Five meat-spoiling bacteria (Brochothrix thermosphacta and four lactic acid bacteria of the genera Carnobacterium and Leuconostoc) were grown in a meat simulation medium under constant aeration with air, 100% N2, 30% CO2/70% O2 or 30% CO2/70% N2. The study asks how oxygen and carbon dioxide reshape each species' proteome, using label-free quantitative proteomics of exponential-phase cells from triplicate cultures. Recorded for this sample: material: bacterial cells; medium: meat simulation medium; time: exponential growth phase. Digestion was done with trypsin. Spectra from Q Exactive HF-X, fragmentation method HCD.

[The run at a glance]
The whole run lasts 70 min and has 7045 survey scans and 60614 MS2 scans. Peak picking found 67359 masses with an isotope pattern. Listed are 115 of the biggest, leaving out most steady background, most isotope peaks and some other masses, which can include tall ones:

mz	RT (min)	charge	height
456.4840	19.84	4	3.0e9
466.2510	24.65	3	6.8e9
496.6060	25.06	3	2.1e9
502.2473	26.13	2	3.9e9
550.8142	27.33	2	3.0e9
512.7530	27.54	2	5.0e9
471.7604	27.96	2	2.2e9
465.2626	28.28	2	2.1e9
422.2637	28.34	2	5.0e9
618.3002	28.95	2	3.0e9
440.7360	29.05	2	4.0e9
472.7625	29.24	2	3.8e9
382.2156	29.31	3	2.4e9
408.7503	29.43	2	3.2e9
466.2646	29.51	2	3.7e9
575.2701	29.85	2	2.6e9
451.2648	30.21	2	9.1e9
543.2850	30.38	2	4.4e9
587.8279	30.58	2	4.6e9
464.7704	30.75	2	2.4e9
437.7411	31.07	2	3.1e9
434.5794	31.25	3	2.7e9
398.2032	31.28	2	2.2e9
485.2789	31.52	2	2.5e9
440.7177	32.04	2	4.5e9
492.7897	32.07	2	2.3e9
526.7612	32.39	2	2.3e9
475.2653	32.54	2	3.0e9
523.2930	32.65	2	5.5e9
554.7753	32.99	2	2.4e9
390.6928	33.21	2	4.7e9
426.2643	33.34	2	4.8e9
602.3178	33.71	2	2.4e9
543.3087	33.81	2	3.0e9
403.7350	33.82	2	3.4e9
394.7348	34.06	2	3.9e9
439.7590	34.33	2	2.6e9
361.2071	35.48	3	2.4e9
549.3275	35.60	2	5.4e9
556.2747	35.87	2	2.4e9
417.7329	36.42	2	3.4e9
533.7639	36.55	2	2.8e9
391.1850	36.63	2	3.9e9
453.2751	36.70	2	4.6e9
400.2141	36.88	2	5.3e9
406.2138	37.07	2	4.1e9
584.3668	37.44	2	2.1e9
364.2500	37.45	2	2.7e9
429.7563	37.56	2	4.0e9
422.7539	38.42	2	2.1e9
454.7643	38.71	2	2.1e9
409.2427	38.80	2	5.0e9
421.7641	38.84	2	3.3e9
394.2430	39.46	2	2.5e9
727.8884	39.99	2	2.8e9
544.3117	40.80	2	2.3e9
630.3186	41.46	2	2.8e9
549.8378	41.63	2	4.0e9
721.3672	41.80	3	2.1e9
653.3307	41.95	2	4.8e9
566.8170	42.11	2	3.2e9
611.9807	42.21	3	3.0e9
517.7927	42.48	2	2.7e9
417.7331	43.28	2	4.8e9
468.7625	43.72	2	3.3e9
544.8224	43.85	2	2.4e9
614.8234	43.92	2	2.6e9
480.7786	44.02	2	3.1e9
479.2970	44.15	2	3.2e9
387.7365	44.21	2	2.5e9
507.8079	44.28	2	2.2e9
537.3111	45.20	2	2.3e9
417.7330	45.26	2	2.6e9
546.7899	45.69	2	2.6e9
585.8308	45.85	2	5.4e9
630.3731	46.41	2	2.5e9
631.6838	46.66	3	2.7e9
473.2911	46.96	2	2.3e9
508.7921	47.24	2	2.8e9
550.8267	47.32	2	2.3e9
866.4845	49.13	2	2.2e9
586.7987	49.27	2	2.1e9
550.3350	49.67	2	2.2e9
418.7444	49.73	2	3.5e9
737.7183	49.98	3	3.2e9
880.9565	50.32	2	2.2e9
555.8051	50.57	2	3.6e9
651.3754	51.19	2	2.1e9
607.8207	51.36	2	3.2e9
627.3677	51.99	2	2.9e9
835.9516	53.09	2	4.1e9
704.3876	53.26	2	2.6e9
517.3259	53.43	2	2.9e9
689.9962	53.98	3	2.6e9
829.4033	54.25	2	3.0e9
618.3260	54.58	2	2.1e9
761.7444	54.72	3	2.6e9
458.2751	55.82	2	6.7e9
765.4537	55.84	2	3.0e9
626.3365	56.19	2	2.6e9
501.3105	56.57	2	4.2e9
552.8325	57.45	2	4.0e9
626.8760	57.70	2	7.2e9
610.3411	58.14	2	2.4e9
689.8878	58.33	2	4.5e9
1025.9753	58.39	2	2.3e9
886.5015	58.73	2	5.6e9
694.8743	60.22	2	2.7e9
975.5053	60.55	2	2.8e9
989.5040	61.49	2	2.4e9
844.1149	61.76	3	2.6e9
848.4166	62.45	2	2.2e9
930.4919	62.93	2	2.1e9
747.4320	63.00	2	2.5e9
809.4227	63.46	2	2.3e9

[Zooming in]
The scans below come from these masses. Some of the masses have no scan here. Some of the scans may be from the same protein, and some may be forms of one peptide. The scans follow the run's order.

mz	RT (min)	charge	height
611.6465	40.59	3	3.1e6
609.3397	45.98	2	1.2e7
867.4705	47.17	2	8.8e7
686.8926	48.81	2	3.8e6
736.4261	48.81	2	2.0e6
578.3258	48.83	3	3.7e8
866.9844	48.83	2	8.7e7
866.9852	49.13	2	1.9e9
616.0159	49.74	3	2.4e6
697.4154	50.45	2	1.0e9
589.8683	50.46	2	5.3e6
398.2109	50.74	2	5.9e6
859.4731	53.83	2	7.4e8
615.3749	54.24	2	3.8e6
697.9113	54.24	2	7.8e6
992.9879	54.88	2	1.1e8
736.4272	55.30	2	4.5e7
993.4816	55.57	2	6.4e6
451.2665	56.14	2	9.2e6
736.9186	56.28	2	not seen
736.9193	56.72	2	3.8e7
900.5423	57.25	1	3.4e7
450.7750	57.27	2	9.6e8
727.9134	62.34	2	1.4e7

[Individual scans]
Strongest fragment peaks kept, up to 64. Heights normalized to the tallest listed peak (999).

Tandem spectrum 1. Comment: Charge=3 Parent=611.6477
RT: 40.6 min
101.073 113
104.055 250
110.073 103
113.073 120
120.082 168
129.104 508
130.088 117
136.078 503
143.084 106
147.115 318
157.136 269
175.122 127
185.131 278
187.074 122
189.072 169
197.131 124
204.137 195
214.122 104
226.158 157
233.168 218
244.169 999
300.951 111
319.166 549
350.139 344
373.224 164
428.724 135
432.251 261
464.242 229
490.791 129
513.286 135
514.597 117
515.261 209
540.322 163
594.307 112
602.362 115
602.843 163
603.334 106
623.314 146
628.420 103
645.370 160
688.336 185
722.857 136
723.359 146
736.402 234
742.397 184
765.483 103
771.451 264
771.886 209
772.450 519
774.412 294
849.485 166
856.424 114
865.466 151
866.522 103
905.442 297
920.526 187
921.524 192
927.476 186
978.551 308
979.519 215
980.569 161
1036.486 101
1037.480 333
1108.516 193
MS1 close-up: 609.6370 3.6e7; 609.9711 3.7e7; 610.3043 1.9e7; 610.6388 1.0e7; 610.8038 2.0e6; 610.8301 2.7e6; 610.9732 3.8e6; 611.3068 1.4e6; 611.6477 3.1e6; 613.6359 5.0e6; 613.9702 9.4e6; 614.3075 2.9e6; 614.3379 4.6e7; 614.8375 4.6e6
Putative peptide: ERINTQNAMENVIN(+0.98)GK picked at isotope +1
Estimated confidence: 70%
Runners-up: something unlisted (confidence 30%)
Source protein: Glycerol-3-phosphate ABC transporter, periplasmic glycerol-3-phosphate-binding protein (TC 3.A.1.1.3) (C122C_0020, A0ABM9V692), if the peptide is right
Peak identities:
- 101.073: imm. Q
- 104.055: imm. M
- 129.104: y1-H2O+
- 130.088: y1-NH3+
- 147.115: y1+
- 204.137: y2+
- 319.166: y3+
- 428.724: b7++
- 432.251: y4+
- 464.242: b8++
- 513.286: b4+
- 645.370: y6+
- 742.397: b6+
- 774.412: y7+
- 927.476: b8+

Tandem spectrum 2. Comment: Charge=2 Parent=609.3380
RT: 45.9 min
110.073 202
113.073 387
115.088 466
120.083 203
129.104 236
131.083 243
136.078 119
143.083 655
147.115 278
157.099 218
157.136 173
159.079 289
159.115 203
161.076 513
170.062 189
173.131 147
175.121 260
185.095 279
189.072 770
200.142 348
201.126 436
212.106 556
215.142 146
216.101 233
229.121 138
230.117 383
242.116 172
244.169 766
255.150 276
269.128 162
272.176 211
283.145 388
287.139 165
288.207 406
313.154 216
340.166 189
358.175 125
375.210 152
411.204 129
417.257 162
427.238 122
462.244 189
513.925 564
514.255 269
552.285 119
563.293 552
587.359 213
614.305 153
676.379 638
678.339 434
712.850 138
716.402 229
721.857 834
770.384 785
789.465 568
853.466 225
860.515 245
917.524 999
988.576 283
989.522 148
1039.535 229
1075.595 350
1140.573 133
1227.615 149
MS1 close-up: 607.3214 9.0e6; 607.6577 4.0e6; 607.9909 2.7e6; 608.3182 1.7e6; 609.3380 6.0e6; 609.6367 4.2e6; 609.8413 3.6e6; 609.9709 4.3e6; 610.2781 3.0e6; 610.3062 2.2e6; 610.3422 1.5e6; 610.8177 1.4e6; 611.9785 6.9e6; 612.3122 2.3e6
Putative peptide: AASAGALITSMPK
Estimated confidence: 99%
Runners-up: none
Source protein: Glycerol-3-phosphate ABC transporter, periplasmic glycerol-3-phosphate-binding protein (TC 3.A.1.1.3) (C122C_0020, A0ABM9V692)
Peak identities:
- 115.088: a2+
- 129.104: y1-H2O+
- 143.083: b2+
- 147.115: y1+
- 212.106: b3-H2O+
- 216.101: internal-SAG
- 230.117: b3+
- 244.169: y2+
- 283.145: b4-H2O+
- 287.139: internal-ASAG
- 340.166: b5-H2O+
- 358.175: b5+
- 375.210: y3+
- 411.204: b6-H2O+
- 462.244: y4+
- 563.293: y5+
- 676.379: y6+
- 789.465: y7+
- 917.524: y9+
- 1075.595: y11+

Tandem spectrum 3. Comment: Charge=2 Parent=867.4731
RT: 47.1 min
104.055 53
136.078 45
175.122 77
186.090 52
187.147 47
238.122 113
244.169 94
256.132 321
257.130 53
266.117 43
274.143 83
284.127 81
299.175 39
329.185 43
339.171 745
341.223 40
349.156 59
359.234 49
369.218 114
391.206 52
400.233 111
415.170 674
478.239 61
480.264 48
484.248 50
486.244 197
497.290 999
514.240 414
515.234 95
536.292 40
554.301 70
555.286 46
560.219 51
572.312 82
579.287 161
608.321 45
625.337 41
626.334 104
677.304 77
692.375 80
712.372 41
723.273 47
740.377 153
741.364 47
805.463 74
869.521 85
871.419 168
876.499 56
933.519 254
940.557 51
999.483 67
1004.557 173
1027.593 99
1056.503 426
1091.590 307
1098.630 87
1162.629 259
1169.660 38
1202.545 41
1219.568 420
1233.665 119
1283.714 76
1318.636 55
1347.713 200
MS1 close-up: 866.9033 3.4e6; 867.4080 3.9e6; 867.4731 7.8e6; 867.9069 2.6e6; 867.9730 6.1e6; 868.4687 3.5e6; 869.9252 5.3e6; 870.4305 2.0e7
Putative peptide: ATTINAASAGALITSM(+15.99)PK
Estimated confidence: 99%
Runners-up: none
Source protein: Glycerol-3-phosphate ABC transporter, periplasmic glycerol-3-phosphate-binding protein (TC 3.A.1.1.3) (C122C_0020, A0ABM9V692)
Peak identities:
- 104.055: imm. M
- 244.169: y2+
- 256.132: b3-H2O+
- 274.143: b3+
- 299.175: internal-INA
- 329.185: internal-TIN
- 369.218: b4-H2O+
- 391.206: y3+
- 478.239: y4+
- 484.248: b5-NH3+
- 554.301: b6-H2O+
- 555.286: b6-NH3+
- 572.312: b6+
- 579.287: y5+
- 625.337: b7-H2O+
- 692.375: y6+
- 712.372: b8-H2O+
- 805.463: y7+
- 869.521: y9-CH4SO+
- 876.499: y8+
- 933.519: y9+
- 940.557: y10-CH4SO+
- 1004.557: y10+
- 1027.593: y11-CH4SO+
- 1091.590: y11+
- 1098.630: y12-CH4SO+
- 1162.629: y12+
- 1169.660: y13-CH4SO+
- 1233.665: y13+
- 1283.714: y14-CH4SO+
- 1347.713: y14+

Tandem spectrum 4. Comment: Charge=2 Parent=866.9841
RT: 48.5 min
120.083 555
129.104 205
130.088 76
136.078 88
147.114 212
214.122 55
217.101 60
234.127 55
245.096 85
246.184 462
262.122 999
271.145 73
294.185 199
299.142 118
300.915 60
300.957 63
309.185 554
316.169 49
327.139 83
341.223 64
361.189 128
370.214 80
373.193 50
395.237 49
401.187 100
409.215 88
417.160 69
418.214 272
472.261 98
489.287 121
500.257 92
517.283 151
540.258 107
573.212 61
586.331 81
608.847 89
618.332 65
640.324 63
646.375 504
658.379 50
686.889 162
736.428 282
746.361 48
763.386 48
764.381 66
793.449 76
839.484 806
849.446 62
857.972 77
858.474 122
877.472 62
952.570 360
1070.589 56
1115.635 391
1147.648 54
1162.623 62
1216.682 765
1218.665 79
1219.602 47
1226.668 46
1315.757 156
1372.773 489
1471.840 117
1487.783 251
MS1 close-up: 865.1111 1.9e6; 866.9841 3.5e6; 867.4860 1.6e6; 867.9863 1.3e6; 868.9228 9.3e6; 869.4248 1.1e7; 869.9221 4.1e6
Putative peptide: FNVGVTYLPRPQDVK
Estimated confidence: 99%
Runners-up: none
Source protein: Glycerol-3-phosphate ABC transporter, periplasmic glycerol-3-phosphate-binding protein (TC 3.A.1.1.3) (C122C_0020, A0ABM9V692)
Peak identities:
- 120.083: imm. F
- 129.104: y1-H2O+
- 130.088: y1-NH3+
- 136.078: imm. Y
- 147.114: y1+
- 214.122: internal-NV
- 234.127: a2+
- 245.096: b2-NH3+
- 246.184: y2+
- 262.122: b2+
- 271.145: internal-NVG
- 361.189: b3+
- 370.214: internal-NVGV
- 401.187: b4-NH3+
- 418.214: b4+
- 489.287: a5+
- 500.257: b5-NH3+
- 517.283: b5+
- 586.331: y5+
- 608.847: y10++
- 618.332: b6+
- 658.379: y11++
- 686.889: y12++
- 736.428: y13++
- 763.386: b7-H2O+
- 793.449: y14++
- 839.484: y7+
- 857.972: p-H2O++
- 858.474: p-NH3++
- 952.570: y8+
- 1115.635: y9+
- 1147.648: b10+
- 1216.682: y10+
- 1315.757: y11+
- 1372.773: y12+
- 1471.840: y13+
- 1487.783: b13+

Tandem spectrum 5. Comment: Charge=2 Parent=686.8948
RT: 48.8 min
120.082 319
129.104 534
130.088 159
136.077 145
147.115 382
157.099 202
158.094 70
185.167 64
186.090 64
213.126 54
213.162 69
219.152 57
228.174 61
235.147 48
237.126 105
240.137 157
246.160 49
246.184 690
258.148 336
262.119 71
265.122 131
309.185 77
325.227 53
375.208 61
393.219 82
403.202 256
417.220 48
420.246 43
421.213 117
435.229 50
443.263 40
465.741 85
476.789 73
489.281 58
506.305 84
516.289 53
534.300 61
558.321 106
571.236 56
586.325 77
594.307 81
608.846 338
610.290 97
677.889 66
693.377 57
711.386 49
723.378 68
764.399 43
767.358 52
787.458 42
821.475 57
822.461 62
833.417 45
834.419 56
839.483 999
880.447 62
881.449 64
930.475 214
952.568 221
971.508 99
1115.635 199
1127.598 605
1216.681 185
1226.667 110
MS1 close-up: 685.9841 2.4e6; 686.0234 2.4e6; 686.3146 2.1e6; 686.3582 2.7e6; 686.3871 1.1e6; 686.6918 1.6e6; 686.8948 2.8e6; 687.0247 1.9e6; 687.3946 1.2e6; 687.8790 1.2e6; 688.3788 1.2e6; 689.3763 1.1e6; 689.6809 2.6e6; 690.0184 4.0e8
Compared with scan 4, the neutral mass is about 360.18 Da lighter. The two peak together, so the shorter may have broken off the longer in the ion source. Recurring here: that scan's y1+, y2+, y5+, y7+, y8+, y9+, y10+ and y10++. Shifted by that mass: that scan's b5+ to 157.099 (b2+ here), b6+ to 258.148 (b3+ here), b10+ to 787.458 (b7+ here), b13+ to 1127.598 (b10+ here).
Putative peptide: GVTYLPRPQDVK
Estimated confidence: 99%
Runners-up: none
Source protein: Glycerol-3-phosphate ABC transporter, periplasmic glycerol-3-phosphate-binding protein (TC 3.A.1.1.3) (C122C_0020, A0ABM9V692)
Peak identities:
- 129.104: a2+
- 130.088: y1-NH3+
- 136.077: imm. Y
- 147.115: y1+
- 157.099: b2+
- 228.174: y2-H2O+
- 237.126: internal-TY-CO
- 240.137: b3-H2O+
- 246.184: y2+
- 258.148: b3+
- 265.122: internal-TY
- 393.219: a4+
- 403.202: b4-H2O+
- 420.246: y7++
- 421.213: b4+
- 476.789: y8++
- 506.305: a5+
- 516.289: b5-H2O+
- 534.300: b5+
- 558.321: y9++
- 586.325: y5+
- 594.307: internal-PRPQD
- 608.846: y10++
- 677.889: p-H2O++
- 693.377: internal-PRPQDV
- 787.458: b7+
- 821.475: y7-H2O+
- 822.461: y7-NH3+
- 839.483: y7+
- 952.568: y8+
- 1115.635: y9+
- 1127.598: b10+
- 1216.681: y10+
- 1226.667: b11+

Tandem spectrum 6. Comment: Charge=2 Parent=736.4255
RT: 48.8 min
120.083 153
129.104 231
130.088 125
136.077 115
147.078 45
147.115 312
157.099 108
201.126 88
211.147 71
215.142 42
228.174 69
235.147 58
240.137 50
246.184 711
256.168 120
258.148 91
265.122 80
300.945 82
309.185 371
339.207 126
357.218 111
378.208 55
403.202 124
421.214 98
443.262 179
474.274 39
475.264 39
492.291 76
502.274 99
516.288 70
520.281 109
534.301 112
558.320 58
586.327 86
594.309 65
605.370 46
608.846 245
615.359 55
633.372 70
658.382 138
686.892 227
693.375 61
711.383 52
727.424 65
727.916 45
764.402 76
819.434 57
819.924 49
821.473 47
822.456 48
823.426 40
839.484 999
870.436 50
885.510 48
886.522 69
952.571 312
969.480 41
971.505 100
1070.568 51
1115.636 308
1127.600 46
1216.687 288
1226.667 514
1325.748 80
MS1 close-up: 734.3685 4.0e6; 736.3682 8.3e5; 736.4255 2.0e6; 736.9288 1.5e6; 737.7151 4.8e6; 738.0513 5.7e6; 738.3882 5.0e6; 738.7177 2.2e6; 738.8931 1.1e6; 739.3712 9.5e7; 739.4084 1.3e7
Relative to scan 5, the neutral mass is about 99.06 Da heavier. The two peak together, so the shorter may have broken off the longer in the ion source. The peaks in common include that scan's y2+, y5+, y7+, y8+, y9+, y9++, y10+ and y10++. Shifted by that mass: that scan's b2+ to 256.168 (b3+ here), b3+ to 357.218 (b4+ here), b4+ to 520.281 (b5+ here), b5+ to 633.372 (b6+ here), b7+ to 886.522 (b8+ here).
Putative peptide: VGVTYLPRPQDVK
Estimated confidence: 99%
Runners-up: none
Source protein: Glycerol-3-phosphate ABC transporter, periplasmic glycerol-3-phosphate-binding protein (TC 3.A.1.1.3) (C122C_0020, A0ABM9V692)
Peak identities:
- 129.104: a2+
- 130.088: y1-NH3+
- 136.077: imm. Y
- 147.115: y1+
- 157.099: b2+
- 201.126: internal-VT
- 211.147: internal-LP
- 228.174: a3+
- 240.137: internal-GVT-H2O
- 246.184: y2+
- 256.168: b3+
- 258.148: internal-GVT
- 265.122: internal-TY
- 339.207: b4-H2O+
- 357.218: b4+
- 378.208: internal-TYL
- 421.214: internal-GVTY
- 475.264: internal-TYLP
- 492.291: b9++
- 502.274: b5-H2O+
- 520.281: b5+
- 558.320: y9++
- 586.327: y5+
- 594.309: internal-PRPQD
- 605.370: a6+
- 608.846: y10++
- 615.359: b6-H2O+
- 633.372: b6+
- 658.382: y11++
- 686.892: y12++
- 693.375: internal-PRPQDV
- 727.424: p-H2O++
- 727.916: p-NH3++
- 821.473: y7-H2O+
- 822.456: y7-NH3+
- 839.484: y7+
- 886.522: b8+
- 952.571: y8+
- 1115.636: y9+
- 1216.687: y10+
- 1226.667: b11+
- 1325.748: b12+

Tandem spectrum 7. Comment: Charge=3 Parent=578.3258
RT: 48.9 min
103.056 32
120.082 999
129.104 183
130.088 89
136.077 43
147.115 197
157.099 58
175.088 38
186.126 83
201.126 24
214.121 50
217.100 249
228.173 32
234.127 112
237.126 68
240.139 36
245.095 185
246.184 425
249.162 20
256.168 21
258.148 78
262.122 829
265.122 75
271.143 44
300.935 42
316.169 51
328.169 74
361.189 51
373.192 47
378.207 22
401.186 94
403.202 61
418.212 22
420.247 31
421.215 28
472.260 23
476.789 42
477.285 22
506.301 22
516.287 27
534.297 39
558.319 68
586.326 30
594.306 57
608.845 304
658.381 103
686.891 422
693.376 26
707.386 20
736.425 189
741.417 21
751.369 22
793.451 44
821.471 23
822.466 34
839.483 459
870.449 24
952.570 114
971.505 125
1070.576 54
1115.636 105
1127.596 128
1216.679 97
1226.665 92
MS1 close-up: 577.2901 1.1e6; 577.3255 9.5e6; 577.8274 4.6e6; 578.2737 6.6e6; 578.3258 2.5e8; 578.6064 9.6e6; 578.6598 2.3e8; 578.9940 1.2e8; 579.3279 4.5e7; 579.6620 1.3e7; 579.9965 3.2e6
The same neutral mass as scan 4, at another charge and at about the same time. Shared peaks include that scan's y8+, y9+, y10+, y10++, y11++, y12++, y13++ and y14++.
Putative peptide: FNVGVTYLPRPQDVK
Estimated confidence: 99%
Runners-up: none
Source protein: Glycerol-3-phosphate ABC transporter, periplasmic glycerol-3-phosphate-binding protein (TC 3.A.1.1.3) (C122C_0020, A0ABM9V692)
Peak identities:
- 120.082: imm. F
- 129.104: y1-H2O+
- 130.088: y1-NH3+
- 136.077: imm. Y
- 147.115: y1+
- 157.099: internal-VG
- 186.126: internal-NV-CO
- 201.126: internal-VT
- 214.121: internal-NV
- 228.173: y2-H2O+
- 234.127: a2+
- 237.126: internal-TY-CO
- 240.139: internal-GVT-H2O
- 245.095: b2-NH3+
- 246.184: y2+
- 256.168: internal-VGV
- 258.148: internal-GVT
- 262.122: b2+
- 265.122: internal-TY
- 271.143: internal-NVG
- 361.189: b3+
- 378.207: internal-TYL
- 401.186: b4-NH3+
- 418.212: b4+
- 420.247: y7++
- 421.215: internal-GVTY
- 476.789: y8++
- 558.319: y9++
- 586.326: y5+
- 594.306: internal-PRPQD
- 608.845: y10++
- 658.381: y11++
- 686.891: y12++
- 693.376: internal-PRPQDV
- 736.425: y13++
- 793.451: y14++
- 821.471: y7-H2O+
- 839.483: y7+
- 952.570: y8+
- 1115.636: y9+
- 1216.679: y10+

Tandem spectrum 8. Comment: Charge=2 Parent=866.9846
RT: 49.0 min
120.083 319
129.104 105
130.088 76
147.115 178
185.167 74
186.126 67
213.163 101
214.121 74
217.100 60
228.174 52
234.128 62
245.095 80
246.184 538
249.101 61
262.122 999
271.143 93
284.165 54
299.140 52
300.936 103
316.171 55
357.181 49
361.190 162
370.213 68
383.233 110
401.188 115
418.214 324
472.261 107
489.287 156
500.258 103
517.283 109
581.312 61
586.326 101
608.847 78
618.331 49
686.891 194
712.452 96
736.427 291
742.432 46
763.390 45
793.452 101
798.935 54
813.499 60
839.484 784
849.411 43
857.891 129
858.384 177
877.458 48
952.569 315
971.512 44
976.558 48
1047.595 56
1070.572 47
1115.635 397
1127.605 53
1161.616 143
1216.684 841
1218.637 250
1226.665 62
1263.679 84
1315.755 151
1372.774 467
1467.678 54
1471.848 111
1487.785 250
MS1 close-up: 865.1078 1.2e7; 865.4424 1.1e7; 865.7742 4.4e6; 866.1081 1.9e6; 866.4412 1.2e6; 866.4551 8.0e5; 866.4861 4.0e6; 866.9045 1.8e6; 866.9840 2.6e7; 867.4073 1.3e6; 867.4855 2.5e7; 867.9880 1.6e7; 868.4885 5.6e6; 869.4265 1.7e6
The same neutral mass as scan 7, in a different charge state and at about the same time. Shared peaks include scan 7's y7+, y8+, y9+, y10+, y10++, y12++, y13++ and y14++.
Putative peptide: FNVGVTYLPRPQDVK
Estimated confidence: 99%
Runners-up: none
Source protein: Glycerol-3-phosphate ABC transporter, periplasmic glycerol-3-phosphate-binding protein (TC 3.A.1.1.3) (C122C_0020, A0ABM9V692)
Peak identities:
- 120.083: imm. F
- 129.104: y1-H2O+
- 130.088: y1-NH3+
- 147.115: y1+
- 186.126: internal-NV-CO
- 214.121: internal-NV
- 228.174: y2-H2O+
- 234.128: a2+
- 245.095: b2-NH3+
- 246.184: y2+
- 262.122: b2+
- 271.143: internal-NVG
- 361.190: b3+
- 370.213: internal-NVGV
- 401.188: b4-NH3+
- 418.214: b4+
- 489.287: a5+
- 500.258: b5-NH3+
- 517.283: b5+
- 586.326: y5+
- 608.847: y10++
- 618.331: b6+
- 686.891: y12++
- 736.427: y13++
- 742.432: y6+
- 763.390: b7-H2O+
- 793.452: y14++
- 839.484: y7+
- 877.458: b8-NH3+
- 952.569: y8+
- 1115.635: y9+
- 1216.684: y10+
- 1315.755: y11+
- 1372.774: y12+
- 1471.848: y13+
- 1487.785: b13+

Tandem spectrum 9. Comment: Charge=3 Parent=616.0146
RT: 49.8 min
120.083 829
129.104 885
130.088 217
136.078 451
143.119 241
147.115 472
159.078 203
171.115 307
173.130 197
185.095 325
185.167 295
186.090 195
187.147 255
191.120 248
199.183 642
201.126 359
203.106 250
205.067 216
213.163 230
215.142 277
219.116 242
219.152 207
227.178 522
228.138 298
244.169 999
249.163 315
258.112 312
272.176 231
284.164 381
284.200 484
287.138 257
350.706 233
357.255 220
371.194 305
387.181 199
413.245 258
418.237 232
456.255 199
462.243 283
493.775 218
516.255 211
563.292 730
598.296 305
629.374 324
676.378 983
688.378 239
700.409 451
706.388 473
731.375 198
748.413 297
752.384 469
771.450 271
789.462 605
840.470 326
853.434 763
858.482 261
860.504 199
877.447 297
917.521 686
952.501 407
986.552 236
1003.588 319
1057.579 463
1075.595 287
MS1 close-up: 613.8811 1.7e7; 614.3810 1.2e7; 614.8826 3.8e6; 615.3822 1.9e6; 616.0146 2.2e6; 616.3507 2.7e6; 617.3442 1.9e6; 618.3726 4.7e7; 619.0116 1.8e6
Against scan 2, this peptide measures about 628.36 Da heavier. The peaks in common include that scan's y1+, y2+, y4+, y5+, y6+, y7+, y9+ and y11+. Moved by the same mass: that scan's b2+ to 771.450 (b8+ here), b3+ to 858.482 (b9+ here), b5+ to 986.552 (b11+ here).
Putative peptide: KATTINAASAGALITSMPK
Estimated confidence: 99%
Runners-up: none
Source protein: Glycerol-3-phosphate ABC transporter, periplasmic glycerol-3-phosphate-binding protein (TC 3.A.1.1.3) (C122C_0020, A0ABM9V692)
Peak identities:
- 129.104: y1-H2O+
- 130.088: y1-NH3+
- 147.115: y1+
- 244.169: y2+
- 249.163: b5-H2O++
- 284.164: b3-NH3+
- 287.138: internal-ASAG
- 350.706: b7++
- 456.255: b10-H2O++
- 462.243: y4+
- 493.775: b11++
- 563.292: y5+
- 629.374: b6+
- 676.378: y6+
- 700.409: b7+
- 771.450: b8+
- 789.462: y7+
- 840.470: b9-H2O+
- 858.482: b9+
- 860.504: y8+
- 917.521: y9+
- 986.552: b11+
- 1057.579: b12+
- 1075.595: y11+

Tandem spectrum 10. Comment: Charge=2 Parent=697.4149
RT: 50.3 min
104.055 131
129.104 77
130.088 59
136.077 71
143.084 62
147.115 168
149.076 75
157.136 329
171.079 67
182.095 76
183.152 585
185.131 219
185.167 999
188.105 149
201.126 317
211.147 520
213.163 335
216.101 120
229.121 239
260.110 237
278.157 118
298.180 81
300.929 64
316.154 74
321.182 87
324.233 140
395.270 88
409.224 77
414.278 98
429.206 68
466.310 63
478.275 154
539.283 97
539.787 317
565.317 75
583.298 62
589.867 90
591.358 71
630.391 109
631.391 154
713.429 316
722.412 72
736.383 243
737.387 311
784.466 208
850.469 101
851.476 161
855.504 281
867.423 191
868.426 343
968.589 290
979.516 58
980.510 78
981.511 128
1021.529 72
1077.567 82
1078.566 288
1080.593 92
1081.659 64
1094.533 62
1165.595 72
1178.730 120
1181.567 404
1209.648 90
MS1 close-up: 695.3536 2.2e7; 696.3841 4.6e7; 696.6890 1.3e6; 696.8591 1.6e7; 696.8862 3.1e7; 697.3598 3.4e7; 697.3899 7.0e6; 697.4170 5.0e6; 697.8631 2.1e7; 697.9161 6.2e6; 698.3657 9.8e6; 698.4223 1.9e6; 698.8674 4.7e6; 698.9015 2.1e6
Putative peptide: NTPILAAPVEQLK
Estimated confidence: 99%
Runners-up: none
Source protein: Glycerol-3-phosphate ABC transporter, periplasmic glycerol-3-phosphate-binding protein (TC 3.A.1.1.3) (C122C_0020, A0ABM9V692)
Peak identities:
- 129.104: y1-H2O+
- 130.088: y1-NH3+
- 147.115: y1+
- 188.105: a2+
- 216.101: b2+
- 589.867: y11++
- 631.391: y12-H2O++
- 713.429: y6+
- 784.466: y7+
- 855.504: y8+
- 968.589: y9+
- 1178.730: y11+
Likely co-fragmented peptide: LVSDEQMLTVMK, charge 2, m/z 697.36; its peaks: b2+ 213.163, y2+ 278.157, y4+ 478.275, y5+ 591.358, y7+ 850.469, y9+ 1094.533, y10+ 1181.567

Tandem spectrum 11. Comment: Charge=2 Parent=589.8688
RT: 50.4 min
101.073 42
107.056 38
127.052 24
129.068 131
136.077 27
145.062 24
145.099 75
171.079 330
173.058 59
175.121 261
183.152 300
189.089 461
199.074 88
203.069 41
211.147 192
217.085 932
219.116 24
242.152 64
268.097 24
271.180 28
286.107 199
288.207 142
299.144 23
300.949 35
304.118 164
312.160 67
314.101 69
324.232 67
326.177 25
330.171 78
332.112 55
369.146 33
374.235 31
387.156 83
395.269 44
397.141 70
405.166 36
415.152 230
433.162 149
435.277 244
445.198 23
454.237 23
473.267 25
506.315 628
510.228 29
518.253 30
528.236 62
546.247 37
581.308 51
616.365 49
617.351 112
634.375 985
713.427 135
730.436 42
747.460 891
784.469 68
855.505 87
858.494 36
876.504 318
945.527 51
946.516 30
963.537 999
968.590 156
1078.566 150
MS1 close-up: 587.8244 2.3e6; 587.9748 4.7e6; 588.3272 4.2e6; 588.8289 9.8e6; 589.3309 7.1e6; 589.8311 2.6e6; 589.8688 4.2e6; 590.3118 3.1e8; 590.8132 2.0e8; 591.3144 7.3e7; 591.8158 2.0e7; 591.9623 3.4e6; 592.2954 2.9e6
Compared with scan 10, the neutral mass is about 215.09 Da lighter. The two peak together, so the shorter may have broken off the longer in the ion source. Recurring here: scan 10's y6+, y7+, y8+ and y9+.
Putative peptide: PILAAPVEQLK
Estimated confidence: 70%
Runners-up: something unlisted (confidence 30%)
Source protein: Glycerol-3-phosphate ABC transporter, periplasmic glycerol-3-phosphate-binding protein (TC 3.A.1.1.3) (C122C_0020, A0ABM9V692), if the peptide is right
Peak identities:
- 101.073: imm. Q
- 183.152: a2+
- 211.147: b2+
- 324.232: b3+
- 395.269: b4+
- 713.427: y6+
- 784.469: y7+
- 855.505: y8+
- 968.590: y9+

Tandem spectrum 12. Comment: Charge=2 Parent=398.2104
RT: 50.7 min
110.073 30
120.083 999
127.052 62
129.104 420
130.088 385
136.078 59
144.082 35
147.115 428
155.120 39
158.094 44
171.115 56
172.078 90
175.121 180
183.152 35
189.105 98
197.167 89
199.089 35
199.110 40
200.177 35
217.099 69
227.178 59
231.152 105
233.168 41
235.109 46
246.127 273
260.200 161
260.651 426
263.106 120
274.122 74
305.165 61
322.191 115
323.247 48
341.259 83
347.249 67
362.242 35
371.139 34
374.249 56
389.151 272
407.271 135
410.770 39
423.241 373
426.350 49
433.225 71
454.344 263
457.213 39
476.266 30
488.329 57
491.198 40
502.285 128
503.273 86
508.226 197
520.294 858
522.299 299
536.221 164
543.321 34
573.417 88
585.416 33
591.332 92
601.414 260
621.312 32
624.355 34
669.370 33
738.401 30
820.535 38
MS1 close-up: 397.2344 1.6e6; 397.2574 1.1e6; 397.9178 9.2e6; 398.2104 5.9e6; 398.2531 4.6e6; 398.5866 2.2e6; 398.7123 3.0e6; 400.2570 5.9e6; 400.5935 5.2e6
Putative peptide: GS(-18.01)FDFLK
Estimated confidence: 90%
Runners-up: none
Source protein: Glycerol-3-phosphate ABC transporter, periplasmic glycerol-3-phosphate-binding protein (TC 3.A.1.1.3) (C122C_0020, A0ABM9V692)
Peak identities:
- 120.083: imm. F
- 127.052: b2+
- 129.104: y1-H2O+
- 130.088: y1-NH3+
- 147.115: y1+
- 246.127: a3+
- 260.200: y2+
- 274.122: b3+
- 371.139: b4-H2O+
- 389.151: b4+
- 407.271: y3+
- 508.226: a5+
- 522.299: y4+
- 536.221: b5+
- 669.370: y5+

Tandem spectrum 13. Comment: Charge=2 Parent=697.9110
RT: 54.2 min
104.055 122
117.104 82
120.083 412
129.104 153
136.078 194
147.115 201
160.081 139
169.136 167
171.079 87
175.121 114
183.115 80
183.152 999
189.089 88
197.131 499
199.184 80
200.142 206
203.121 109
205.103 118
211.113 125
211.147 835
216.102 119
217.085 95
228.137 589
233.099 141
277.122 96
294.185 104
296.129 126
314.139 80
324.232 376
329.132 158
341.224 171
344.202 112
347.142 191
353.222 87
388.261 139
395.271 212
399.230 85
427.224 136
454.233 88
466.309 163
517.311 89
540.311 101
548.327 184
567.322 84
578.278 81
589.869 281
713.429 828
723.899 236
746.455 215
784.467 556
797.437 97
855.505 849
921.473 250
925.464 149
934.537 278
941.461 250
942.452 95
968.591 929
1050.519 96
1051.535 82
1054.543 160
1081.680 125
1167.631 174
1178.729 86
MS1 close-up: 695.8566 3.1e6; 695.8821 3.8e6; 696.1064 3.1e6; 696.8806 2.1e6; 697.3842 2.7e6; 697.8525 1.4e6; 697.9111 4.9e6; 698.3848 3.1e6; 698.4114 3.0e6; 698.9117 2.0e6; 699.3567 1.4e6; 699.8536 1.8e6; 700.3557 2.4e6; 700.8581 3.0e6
Compared with scan 10, this peptide measures about 0.99 Da heavier. The peaks in common include scan 10's y1+, y6+, y7+, y8+, y9+, y11+ and y11++.
Putative peptide: N(+0.98)TPILAAPVEQLK
Estimated confidence: 98%
Runners-up: none
Source protein: Glycerol-3-phosphate ABC transporter, periplasmic glycerol-3-phosphate-binding protein (TC 3.A.1.1.3) (C122C_0020, A0ABM9V692)
Peak identities:
- 129.104: y1-H2O+
- 147.115: y1+
- 189.089: a2+
- 217.085: b2+
- 296.129: b3-H2O+
- 314.139: b3+
- 324.232: internal-PIL
- 353.222: internal-LAAP
- 388.261: y3+
- 395.271: internal-PILA
- 399.230: a4+
- 427.224: b4+
- 454.233: internal-PVEQ
- 466.309: internal-PILAA
- 517.311: y4+
- 540.311: b5+
- 567.322: internal-PVEQL
- 589.869: y11++
- 713.429: y6+
- 784.467: y7+
- 855.505: y8+
- 968.591: y9+
- 1081.680: y10+
- 1178.729: y11+

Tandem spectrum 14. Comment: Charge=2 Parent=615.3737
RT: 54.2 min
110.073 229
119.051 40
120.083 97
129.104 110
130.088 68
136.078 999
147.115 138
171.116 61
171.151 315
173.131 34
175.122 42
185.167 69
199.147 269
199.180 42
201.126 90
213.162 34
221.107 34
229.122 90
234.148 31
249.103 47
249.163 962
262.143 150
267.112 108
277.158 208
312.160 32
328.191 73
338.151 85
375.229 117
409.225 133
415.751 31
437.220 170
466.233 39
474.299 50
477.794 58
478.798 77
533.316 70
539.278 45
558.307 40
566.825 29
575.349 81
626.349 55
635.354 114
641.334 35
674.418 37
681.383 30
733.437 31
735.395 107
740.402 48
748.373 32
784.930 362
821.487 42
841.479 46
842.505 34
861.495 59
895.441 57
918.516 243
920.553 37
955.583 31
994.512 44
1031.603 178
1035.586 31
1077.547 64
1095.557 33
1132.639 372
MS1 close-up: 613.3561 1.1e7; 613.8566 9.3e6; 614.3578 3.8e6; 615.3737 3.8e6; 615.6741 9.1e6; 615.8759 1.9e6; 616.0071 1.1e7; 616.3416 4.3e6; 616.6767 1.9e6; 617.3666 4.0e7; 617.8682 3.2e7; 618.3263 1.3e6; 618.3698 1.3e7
Putative peptide: VVIGGASIWLSK
Estimated confidence: 99%
Runners-up: none
Source protein: Glycerol-3-phosphate ABC transporter, periplasmic glycerol-3-phosphate-binding protein (TC 3.A.1.1.3) (C122C_0020, A0ABM9V692)
Peak identities:
- 129.104: y1-H2O+
- 130.088: y1-NH3+
- 147.115: y1+
- 171.151: a2+
- 199.147: b2+
- 234.148: y2+
- 533.316: y4+
- 733.437: y6+
- 861.495: y8+
- 918.516: y9+
- 1031.603: y10+

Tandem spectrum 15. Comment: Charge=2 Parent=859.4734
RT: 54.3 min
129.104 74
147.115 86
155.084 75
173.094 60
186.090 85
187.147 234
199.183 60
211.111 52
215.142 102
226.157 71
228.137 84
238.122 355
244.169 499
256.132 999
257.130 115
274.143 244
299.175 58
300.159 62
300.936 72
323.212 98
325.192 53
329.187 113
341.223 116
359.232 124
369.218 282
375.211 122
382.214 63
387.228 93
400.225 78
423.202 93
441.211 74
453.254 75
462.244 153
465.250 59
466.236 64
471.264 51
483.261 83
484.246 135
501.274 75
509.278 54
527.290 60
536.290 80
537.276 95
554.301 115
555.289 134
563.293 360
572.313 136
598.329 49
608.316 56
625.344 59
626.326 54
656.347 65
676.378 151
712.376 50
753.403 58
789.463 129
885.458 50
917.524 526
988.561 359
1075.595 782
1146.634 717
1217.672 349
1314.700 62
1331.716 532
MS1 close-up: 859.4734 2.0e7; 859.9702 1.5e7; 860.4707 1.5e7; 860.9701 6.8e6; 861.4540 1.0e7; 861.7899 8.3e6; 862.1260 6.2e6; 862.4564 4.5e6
Compared with scan 3, the neutral mass is about 16.00 Da lighter. Shared peaks include that scan's b3+, b6+ and y2+. Moved by the same mass: that scan's y3+ to 375.211, y4+ to 462.244, y5+ to 563.293, y6+ to 676.378, y7+ to 789.463.
Putative peptide: ATTINAASAGALITSMPK
Estimated confidence: 99%
Runners-up: none
Source protein: Glycerol-3-phosphate ABC transporter, periplasmic glycerol-3-phosphate-binding protein (TC 3.A.1.1.3) (C122C_0020, A0ABM9V692)
Peak identities:
- 129.104: y1-H2O+
- 147.115: y1+
- 155.084: b2-H2O+
- 173.094: b2+
- 186.090: internal-NA
- 187.147: internal-TI-CO
- 215.142: internal-TI
- 226.157: y2-H2O+
- 228.137: internal-IN
- 244.169: y2+
- 256.132: b3-H2O+
- 257.130: internal-NAA
- 274.143: b3+
- 299.175: internal-INA
- 329.187: internal-TIN
- 359.232: a4+
- 369.218: b4-H2O+
- 375.211: y3+
- 387.228: b4+
- 400.225: internal-TINA
- 462.244: y4+
- 483.261: b5-H2O+
- 484.246: b5-NH3+
- 501.274: b5+
- 554.301: b6-H2O+
- 555.289: b6-NH3+
- 563.293: y5+
- 572.313: b6+
- 625.344: b7-H2O+
- 626.326: b7-NH3+
- 676.378: y6+
- 712.376: b8-H2O+
- 789.463: y7+
- 917.524: y9+
- 988.561: y10+
- 1075.595: y11+
- 1146.634: y12+
- 1217.672: y13+
- 1314.700: y14-NH3+
- 1331.716: y14+

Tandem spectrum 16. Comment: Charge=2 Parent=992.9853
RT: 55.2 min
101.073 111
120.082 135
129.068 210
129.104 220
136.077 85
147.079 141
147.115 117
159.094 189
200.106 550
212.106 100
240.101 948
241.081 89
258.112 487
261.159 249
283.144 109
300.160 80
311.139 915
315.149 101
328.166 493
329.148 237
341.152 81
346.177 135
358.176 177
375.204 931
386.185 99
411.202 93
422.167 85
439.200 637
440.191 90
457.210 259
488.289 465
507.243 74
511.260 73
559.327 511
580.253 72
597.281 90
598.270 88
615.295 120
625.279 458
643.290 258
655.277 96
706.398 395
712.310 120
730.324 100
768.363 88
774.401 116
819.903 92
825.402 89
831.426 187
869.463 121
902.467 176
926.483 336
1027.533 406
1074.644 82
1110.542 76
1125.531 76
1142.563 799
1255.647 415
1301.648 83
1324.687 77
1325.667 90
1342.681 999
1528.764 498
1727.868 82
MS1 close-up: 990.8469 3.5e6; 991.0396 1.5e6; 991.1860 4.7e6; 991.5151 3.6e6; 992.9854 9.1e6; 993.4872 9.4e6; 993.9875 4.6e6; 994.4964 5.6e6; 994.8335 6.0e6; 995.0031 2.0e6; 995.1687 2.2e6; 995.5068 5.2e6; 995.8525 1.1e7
Putative peptide: EQAQWSIDTGYFAINNK
Estimated confidence: 99%
Runners-up: none
Source protein: Glycerol-3-phosphate ABC transporter, periplasmic glycerol-3-phosphate-binding protein (TC 3.A.1.1.3) (C122C_0020, A0ABM9V692)
Peak identities:
- 101.073: imm. Q
- 120.082: imm. F
- 129.104: y1-H2O+
- 136.077: imm. Y
- 147.115: y1+
- 159.094: imm. W
- 200.106: internal-QA
- 240.101: b2-H2O+
- 258.112: b2+
- 261.159: y2+
- 311.139: b3-H2O+
- 315.149: internal-QW
- 328.166: internal-QAQ
- 329.148: b3+
- 358.176: y3-NH3+
- 375.204: y3+
- 386.185: internal-AQW
- 439.200: b4-H2O+
- 457.210: b4+
- 488.289: y4+
- 559.327: y5+
- 615.295: a5+
- 625.279: b5-H2O+
- 643.290: b5+
- 706.398: y6+
- 712.310: b6-H2O+
- 730.324: b6+
- 819.903: y14-H2O++
- 825.402: b7-H2O+
- 869.463: y7+
- 926.483: y8+
- 1027.533: y9+
- 1125.531: y10-NH3+
- 1142.563: y10+
- 1255.647: y11+
- 1342.681: y12+
- 1528.764: y13+
- 1727.868: y15+

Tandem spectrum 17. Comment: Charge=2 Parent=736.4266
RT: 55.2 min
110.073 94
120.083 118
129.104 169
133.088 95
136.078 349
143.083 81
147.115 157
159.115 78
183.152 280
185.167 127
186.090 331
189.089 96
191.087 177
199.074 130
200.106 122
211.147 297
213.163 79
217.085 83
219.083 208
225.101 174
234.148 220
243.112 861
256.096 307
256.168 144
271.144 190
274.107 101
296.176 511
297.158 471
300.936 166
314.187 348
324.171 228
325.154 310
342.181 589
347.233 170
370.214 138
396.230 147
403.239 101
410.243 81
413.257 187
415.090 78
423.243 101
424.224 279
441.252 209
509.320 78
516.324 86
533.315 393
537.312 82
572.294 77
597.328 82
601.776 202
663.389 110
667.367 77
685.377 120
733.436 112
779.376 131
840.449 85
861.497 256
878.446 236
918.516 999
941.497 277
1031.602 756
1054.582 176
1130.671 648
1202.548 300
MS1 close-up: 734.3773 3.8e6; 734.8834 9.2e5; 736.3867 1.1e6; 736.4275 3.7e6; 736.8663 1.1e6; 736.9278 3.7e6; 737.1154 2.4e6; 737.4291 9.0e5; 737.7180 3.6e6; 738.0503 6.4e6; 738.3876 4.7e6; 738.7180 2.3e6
Against scan 14, this peptide measures about 242.11 Da heavier. Recurring here: scan 14's y1+, y2+, y4+, y6+, y8+, y9+ and y10+. Shifted by that mass: scan 14's b2+ to 441.252 (b5+ here).
Putative peptide: ANGVVIGGASIWLSK
Estimated confidence: 98%
Runners-up: none
Source protein: Glycerol-3-phosphate ABC transporter, periplasmic glycerol-3-phosphate-binding protein (TC 3.A.1.1.3) (C122C_0020, A0ABM9V692)
Peak identities:
- 129.104: y1-H2O+
- 147.115: y1+
- 185.167: internal-VI-CO
- 186.090: b2+
- 213.163: internal-VI
- 225.101: b3-H2O+
- 234.148: y2+
- 243.112: b3+
- 256.168: internal-GVV
- 271.144: internal-NGV
- 314.187: a4+
- 324.171: b4-H2O+
- 325.154: b4-NH3+
- 342.181: b4+
- 347.233: y3+
- 370.214: internal-NGVV
- 413.257: a5+
- 423.243: b5-H2O+
- 424.224: b5-NH3+
- 441.252: b5+
- 533.315: y4+
- 537.312: b6-NH3+
- 733.436: y6+
- 861.497: y8+
- 918.516: y9+
- 1031.602: y10+
- 1130.671: y11+

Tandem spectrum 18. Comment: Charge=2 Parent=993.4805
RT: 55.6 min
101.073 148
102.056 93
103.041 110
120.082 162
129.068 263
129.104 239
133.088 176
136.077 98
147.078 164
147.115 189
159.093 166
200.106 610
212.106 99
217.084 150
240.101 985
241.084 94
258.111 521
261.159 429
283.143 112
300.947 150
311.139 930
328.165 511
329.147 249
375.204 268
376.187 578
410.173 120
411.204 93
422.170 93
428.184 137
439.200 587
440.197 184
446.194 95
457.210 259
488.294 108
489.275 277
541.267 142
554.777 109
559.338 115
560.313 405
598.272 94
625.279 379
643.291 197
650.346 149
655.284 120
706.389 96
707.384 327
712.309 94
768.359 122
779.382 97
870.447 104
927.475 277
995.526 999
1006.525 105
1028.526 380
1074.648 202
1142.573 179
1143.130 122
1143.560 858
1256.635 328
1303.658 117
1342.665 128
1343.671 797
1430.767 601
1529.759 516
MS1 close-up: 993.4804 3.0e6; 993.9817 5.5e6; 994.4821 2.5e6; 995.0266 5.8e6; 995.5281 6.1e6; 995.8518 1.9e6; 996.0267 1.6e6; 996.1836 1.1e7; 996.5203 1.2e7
Relative to scan 16, this peptide measures about 0.99 Da heavier. Recurring here: scan 16's b2+, b3+, b4+, b5+, y1+ and y2+. Moved by the same mass: scan 16's y3+ to 376.187, y4+ to 489.275, y5+ to 560.313, y6+ to 707.384, y7+ to 870.447.
Putative peptide: EQAQWSIDTGYFAIN(+0.98)NK
Estimated confidence: 95%
Runners-up: none
Source protein: Glycerol-3-phosphate ABC transporter, periplasmic glycerol-3-phosphate-binding protein (TC 3.A.1.1.3) (C122C_0020, A0ABM9V692)
Peak identities:
- 101.073: imm. Q
- 102.056: a1+
- 120.082: imm. F
- 129.104: y1-H2O+
- 136.077: imm. Y
- 147.115: y1+
- 159.093: imm. W
- 200.106: internal-QA
- 217.084: internal-DT
- 240.101: b2-H2O+
- 241.084: b2-NH3+
- 258.111: b2+
- 261.159: y2+
- 311.139: b3-H2O+
- 328.165: internal-QAQ
- 329.147: b3+
- 376.187: y3+
- 439.200: b4-H2O+
- 457.210: b4+
- 489.275: y4+
- 560.313: y5+
- 625.279: b5-H2O+
- 643.291: b5+
- 707.384: y6+
- 712.309: b6-H2O+
- 870.447: y7+
- 927.475: y8+
- 1028.526: y9+
- 1143.560: y10+
- 1256.635: y11+
- 1343.671: y12+
- 1529.759: y13+

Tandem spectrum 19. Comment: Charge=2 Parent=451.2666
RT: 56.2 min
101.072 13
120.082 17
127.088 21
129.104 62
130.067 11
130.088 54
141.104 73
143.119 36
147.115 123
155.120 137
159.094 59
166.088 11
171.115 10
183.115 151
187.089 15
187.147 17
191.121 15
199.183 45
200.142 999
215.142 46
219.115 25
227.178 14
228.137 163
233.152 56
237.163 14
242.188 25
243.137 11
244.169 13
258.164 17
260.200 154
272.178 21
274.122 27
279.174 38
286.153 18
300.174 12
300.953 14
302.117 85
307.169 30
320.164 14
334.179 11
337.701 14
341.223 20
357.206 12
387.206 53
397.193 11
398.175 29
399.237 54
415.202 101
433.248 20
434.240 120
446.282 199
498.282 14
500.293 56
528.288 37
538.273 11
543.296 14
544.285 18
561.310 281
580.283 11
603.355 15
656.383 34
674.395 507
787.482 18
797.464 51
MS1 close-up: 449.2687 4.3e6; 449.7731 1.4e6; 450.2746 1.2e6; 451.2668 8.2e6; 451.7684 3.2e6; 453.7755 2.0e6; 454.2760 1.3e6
Putative peptide: NILN(+0.98)WLK
Estimated confidence: 99%
Runners-up: none
Source protein: Glycerol-3-phosphate ABC transporter, periplasmic glycerol-3-phosphate-binding protein (TC 3.A.1.1.3) (C122C_0020, A0ABM9V692)
Peak identities:
- 129.104: y1-H2O+
- 130.088: y1-NH3+
- 147.115: y1+
- 159.094: imm. W
- 199.183: internal-IL-CO
- 200.142: a2+
- 227.178: internal-IL
- 228.137: b2+
- 242.188: y2-H2O+
- 260.200: y2+
- 272.178: internal-WL-CO
- 274.122: internal-N(+0.98)W-CO
- 300.174: internal-WL
- 302.117: internal-N(+0.98)W
- 337.701: y5++
- 341.223: b3+
- 415.202: internal-LN(+0.98)W
- 446.282: y3+
- 528.288: internal-ILN(+0.98)W
- 543.296: y4-H2O+
- 544.285: y4-NH3+
- 561.310: y4+
- 674.395: y5+
- 787.482: y6+

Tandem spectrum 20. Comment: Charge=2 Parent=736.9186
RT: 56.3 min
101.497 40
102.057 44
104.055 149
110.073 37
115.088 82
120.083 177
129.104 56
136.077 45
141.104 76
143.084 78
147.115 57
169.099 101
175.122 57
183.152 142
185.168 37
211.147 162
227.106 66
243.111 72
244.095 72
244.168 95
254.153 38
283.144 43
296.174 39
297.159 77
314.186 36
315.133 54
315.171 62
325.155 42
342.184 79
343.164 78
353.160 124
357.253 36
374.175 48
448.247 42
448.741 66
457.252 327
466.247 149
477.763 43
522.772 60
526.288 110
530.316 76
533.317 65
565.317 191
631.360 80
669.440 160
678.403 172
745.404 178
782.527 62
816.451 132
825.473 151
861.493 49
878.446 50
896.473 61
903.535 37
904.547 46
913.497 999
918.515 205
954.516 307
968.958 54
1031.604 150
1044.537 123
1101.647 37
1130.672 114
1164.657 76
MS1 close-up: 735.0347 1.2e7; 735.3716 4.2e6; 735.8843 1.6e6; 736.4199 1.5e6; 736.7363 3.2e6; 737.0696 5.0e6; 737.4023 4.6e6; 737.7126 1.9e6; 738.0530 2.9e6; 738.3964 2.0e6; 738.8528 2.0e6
Compared with scan 17, this peptide measures about 0.98 Da heavier. Shared peaks include scan 17's y1+, y4+, y8+, y9+, y10+ and y11+. Moved by the same mass: that scan's b3+ to 244.095, b4+ to 343.164.
Putative peptide: AN(+0.98)GVVIGGASIWLSK
Estimated confidence: 90%
Runners-up: none
Source protein: Glycerol-3-phosphate ABC transporter, periplasmic glycerol-3-phosphate-binding protein (TC 3.A.1.1.3) (C122C_0020, A0ABM9V692)
Peak identities:
- 129.104: y1-H2O+
- 147.115: y1+
- 244.095: b3+
- 315.171: a4+
- 325.155: b4-H2O+
- 343.164: b4+
- 533.317: y4+
- 861.493: y8+
- 918.515: y9+
- 1031.604: y10+
- 1130.672: y11+

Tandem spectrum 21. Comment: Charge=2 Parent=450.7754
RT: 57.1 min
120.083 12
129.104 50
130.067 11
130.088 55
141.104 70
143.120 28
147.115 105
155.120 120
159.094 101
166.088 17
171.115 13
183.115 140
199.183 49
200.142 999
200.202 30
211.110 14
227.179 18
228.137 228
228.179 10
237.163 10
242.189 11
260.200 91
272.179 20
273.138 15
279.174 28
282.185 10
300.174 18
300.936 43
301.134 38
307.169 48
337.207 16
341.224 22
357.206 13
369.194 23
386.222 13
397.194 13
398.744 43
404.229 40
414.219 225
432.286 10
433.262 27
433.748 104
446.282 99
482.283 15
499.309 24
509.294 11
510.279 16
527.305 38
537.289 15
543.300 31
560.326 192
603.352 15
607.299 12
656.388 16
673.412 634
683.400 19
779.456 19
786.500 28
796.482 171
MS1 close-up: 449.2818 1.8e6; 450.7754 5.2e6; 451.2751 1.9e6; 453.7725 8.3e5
Compared with scan 19, the neutral mass is about 0.98 Da lighter. Shared peaks include scan 19's b2+, b3+, y1+, y2+ and y3+. Moved by the same mass, divided by the ion's charge: that scan's y4+ to 560.326, y5+ to 673.412, y5++ to 337.207, y6+ to 786.500.
Putative peptide: NILNWLK
Estimated confidence: 99%
Runners-up: none
Source protein: Glycerol-3-phosphate ABC transporter, periplasmic glycerol-3-phosphate-binding protein (TC 3.A.1.1.3) (C122C_0020, A0ABM9V692)
Peak identities:
- 129.104: y1-H2O+
- 130.088: y1-NH3+
- 147.115: y1+
- 159.094: imm. W
- 199.183: internal-IL-CO
- 200.142: a2+
- 211.110: b2-NH3+
- 227.179: internal-IL
- 228.137: b2+
- 242.189: y2-H2O+
- 260.200: y2+
- 272.179: internal-WL-CO
- 273.138: internal-NW-CO
- 300.174: internal-WL
- 301.134: internal-NW
- 337.207: y5++
- 341.224: b3+
- 414.219: internal-LNW
- 446.282: y3+
- 527.305: internal-ILNW
- 543.300: y4-NH3+
- 560.326: y4+
- 656.388: y5-NH3+
- 673.412: y5+
- 786.500: y6+

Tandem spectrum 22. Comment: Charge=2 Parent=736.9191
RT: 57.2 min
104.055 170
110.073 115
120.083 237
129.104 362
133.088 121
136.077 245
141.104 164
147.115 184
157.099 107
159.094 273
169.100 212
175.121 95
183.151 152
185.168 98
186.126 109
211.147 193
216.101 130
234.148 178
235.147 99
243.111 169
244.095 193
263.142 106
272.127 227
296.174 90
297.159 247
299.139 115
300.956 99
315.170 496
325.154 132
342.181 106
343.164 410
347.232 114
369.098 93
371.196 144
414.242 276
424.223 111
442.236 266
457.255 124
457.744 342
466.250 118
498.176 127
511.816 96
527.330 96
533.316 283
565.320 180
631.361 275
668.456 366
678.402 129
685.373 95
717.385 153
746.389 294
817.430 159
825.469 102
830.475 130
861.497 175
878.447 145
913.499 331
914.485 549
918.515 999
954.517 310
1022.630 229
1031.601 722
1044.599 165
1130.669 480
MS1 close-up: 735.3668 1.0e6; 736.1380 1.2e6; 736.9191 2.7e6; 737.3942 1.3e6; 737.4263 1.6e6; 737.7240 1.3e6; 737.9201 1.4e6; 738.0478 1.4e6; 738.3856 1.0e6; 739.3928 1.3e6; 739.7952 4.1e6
Same precursor as scan 20. Recurring here: scan 20's b3+, b4+, y1+, y4+, y8+, y9+, y10+ and y11+.
Putative peptide: AN(+0.98)GVVIGGASIWLSK
Estimated confidence: 98%
Runners-up: none
Source protein: Glycerol-3-phosphate ABC transporter, periplasmic glycerol-3-phosphate-binding protein (TC 3.A.1.1.3) (C122C_0020, A0ABM9V692)
Peak identities:
- 129.104: y1-H2O+
- 147.115: y1+
- 159.094: imm. W
- 216.101: a3+
- 234.148: y2+
- 244.095: b3+
- 272.127: internal-N(+0.98)GV
- 315.170: a4+
- 325.154: b4-H2O+
- 343.164: b4+
- 347.232: y3+
- 371.196: internal-N(+0.98)GVV
- 414.242: a5+
- 424.223: b5-H2O+
- 442.236: b5+
- 533.316: y4+
- 861.497: y8+
- 918.515: y9+
- 1031.601: y10+
- 1130.669: y11+

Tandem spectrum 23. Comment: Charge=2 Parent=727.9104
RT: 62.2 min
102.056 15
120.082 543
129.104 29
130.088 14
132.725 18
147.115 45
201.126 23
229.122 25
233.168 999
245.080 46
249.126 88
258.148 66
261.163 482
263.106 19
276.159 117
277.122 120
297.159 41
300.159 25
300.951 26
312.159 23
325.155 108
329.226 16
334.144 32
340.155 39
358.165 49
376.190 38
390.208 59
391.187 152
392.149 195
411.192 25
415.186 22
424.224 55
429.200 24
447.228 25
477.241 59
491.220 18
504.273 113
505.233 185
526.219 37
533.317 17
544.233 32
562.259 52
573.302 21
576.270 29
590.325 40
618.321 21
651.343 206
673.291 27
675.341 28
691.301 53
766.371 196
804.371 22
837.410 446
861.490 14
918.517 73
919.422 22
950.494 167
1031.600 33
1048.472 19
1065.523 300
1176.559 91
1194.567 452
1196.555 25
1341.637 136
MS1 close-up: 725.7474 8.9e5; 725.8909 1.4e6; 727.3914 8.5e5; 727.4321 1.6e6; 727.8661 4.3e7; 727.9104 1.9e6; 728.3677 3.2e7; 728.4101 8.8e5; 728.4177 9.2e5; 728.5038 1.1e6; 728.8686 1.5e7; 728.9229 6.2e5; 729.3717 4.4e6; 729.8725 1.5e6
Putative peptide: AN(-17.03)GVVIGGASIWLSK
Estimated confidence: 35%
Runners-up: something unlisted (confidence 65%)
Source protein: Glycerol-3-phosphate ABC transporter, periplasmic glycerol-3-phosphate-binding protein (TC 3.A.1.1.3) (C122C_0020, A0ABM9V692), if the peptide is right
Peak identities:
- 129.104: y1-H2O+
- 130.088: y1-NH3+
- 147.115: y1+
- 297.159: a4+
- 325.155: b4+
- 329.226: y3-H2O+
- 424.224: b5+
- 533.317: y4+
- 861.490: y8+
- 918.517: y9+
- 1031.600: y10+

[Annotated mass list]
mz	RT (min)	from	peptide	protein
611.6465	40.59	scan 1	ERINTQNAMENVIN(+0.98)GK picked at isotope +1 (uncertain)	Glycerol-3-phosphate ABC transporter, periplasmic glycerol-3-phosphate-binding protein (TC 3.A.1.1.3) (A0ABM9V692), if the peptide is right
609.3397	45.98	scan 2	AASAGALITSMPK	Glycerol-3-phosphate ABC transporter, periplasmic glycerol-3-phosphate-binding protein (TC 3.A.1.1.3) (A0ABM9V692)
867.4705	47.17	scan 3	ATTINAASAGALITSM(+15.99)PK	Glycerol-3-phosphate ABC transporter, periplasmic glycerol-3-phosphate-binding protein (TC 3.A.1.1.3) (A0ABM9V692)
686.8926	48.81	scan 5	GVTYLPRPQDVK	Glycerol-3-phosphate ABC transporter, periplasmic glycerol-3-phosphate-binding protein (TC 3.A.1.1.3) (A0ABM9V692)
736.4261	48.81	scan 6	VGVTYLPRPQDVK	Glycerol-3-phosphate ABC transporter, periplasmic glycerol-3-phosphate-binding protein (TC 3.A.1.1.3) (A0ABM9V692)
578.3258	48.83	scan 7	FNVGVTYLPRPQDVK	Glycerol-3-phosphate ABC transporter, periplasmic glycerol-3-phosphate-binding protein (TC 3.A.1.1.3) (A0ABM9V692)
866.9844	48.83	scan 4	FNVGVTYLPRPQDVK	Glycerol-3-phosphate ABC transporter, periplasmic glycerol-3-phosphate-binding protein (TC 3.A.1.1.3) (A0ABM9V692)
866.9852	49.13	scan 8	FNVGVTYLPRPQDVK	Glycerol-3-phosphate ABC transporter, periplasmic glycerol-3-phosphate-binding protein (TC 3.A.1.1.3) (A0ABM9V692)
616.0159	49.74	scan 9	KATTINAASAGALITSMPK	Glycerol-3-phosphate ABC transporter, periplasmic glycerol-3-phosphate-binding protein (TC 3.A.1.1.3) (A0ABM9V692)
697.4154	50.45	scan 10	NTPILAAPVEQLK	Glycerol-3-phosphate ABC transporter, periplasmic glycerol-3-phosphate-binding protein (TC 3.A.1.1.3) (A0ABM9V692)
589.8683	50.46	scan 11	PILAAPVEQLK (uncertain)	Glycerol-3-phosphate ABC transporter, periplasmic glycerol-3-phosphate-binding protein (TC 3.A.1.1.3) (A0ABM9V692), if the peptide is right
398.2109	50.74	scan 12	GS(-18.01)FDFLK	Glycerol-3-phosphate ABC transporter, periplasmic glycerol-3-phosphate-binding protein (TC 3.A.1.1.3) (A0ABM9V692)
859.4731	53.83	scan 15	ATTINAASAGALITSMPK	Glycerol-3-phosphate ABC transporter, periplasmic glycerol-3-phosphate-binding protein (TC 3.A.1.1.3) (A0ABM9V692)
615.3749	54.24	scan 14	VVIGGASIWLSK	Glycerol-3-phosphate ABC transporter, periplasmic glycerol-3-phosphate-binding protein (TC 3.A.1.1.3) (A0ABM9V692)
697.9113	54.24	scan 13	N(+0.98)TPILAAPVEQLK	Glycerol-3-phosphate ABC transporter, periplasmic glycerol-3-phosphate-binding protein (TC 3.A.1.1.3) (A0ABM9V692)
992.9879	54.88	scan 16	EQAQWSIDTGYFAINNK	Glycerol-3-phosphate ABC transporter, periplasmic glycerol-3-phosphate-binding protein (TC 3.A.1.1.3) (A0ABM9V692)
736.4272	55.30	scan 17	ANGVVIGGASIWLSK	Glycerol-3-phosphate ABC transporter, periplasmic glycerol-3-phosphate-binding protein (TC 3.A.1.1.3) (A0ABM9V692)
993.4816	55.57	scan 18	EQAQWSIDTGYFAIN(+0.98)NK	Glycerol-3-phosphate ABC transporter, periplasmic glycerol-3-phosphate-binding protein (TC 3.A.1.1.3) (A0ABM9V692)
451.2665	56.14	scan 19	NILN(+0.98)WLK	Glycerol-3-phosphate ABC transporter, periplasmic glycerol-3-phosphate-binding protein (TC 3.A.1.1.3) (A0ABM9V692)
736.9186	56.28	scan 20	AN(+0.98)GVVIGGASIWLSK	Glycerol-3-phosphate ABC transporter, periplasmic glycerol-3-phosphate-binding protein (TC 3.A.1.1.3) (A0ABM9V692)
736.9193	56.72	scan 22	AN(+0.98)GVVIGGASIWLSK	Glycerol-3-phosphate ABC transporter, periplasmic glycerol-3-phosphate-binding protein (TC 3.A.1.1.3) (A0ABM9V692)
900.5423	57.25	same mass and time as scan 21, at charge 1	NILNWLK	Glycerol-3-phosphate ABC transporter, periplasmic glycerol-3-phosphate-binding protein (TC 3.A.1.1.3) (A0ABM9V692)
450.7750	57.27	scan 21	NILNWLK	Glycerol-3-phosphate ABC transporter, periplasmic glycerol-3-phosphate-binding protein (TC 3.A.1.1.3) (A0ABM9V692)
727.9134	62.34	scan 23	AN(-17.03)GVVIGGASIWLSK (only a guess)	Glycerol-3-phosphate ABC transporter, periplasmic glycerol-3-phosphate-binding protein (TC 3.A.1.1.3) (A0ABM9V692), if the peptide is right

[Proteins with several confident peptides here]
- Scans 2, 3, 4, 5, 6, 7, 8, 9, 10, 12, 13, 14, 15, 16, 17, 18, 19, 20, 21 and 22: 12 peptides of Glycerol-3-phosphate ABC transporter, periplasmic glycerol-3-phosphate-binding protein (TC 3.A.1.1.3) (C122C_0020, A0ABM9V692). These scans cover residues 235-241, 290-319, 328-334, 341-357 and 370-400 of its 442 residues. Scans 1, 11 and 23 may belong here too.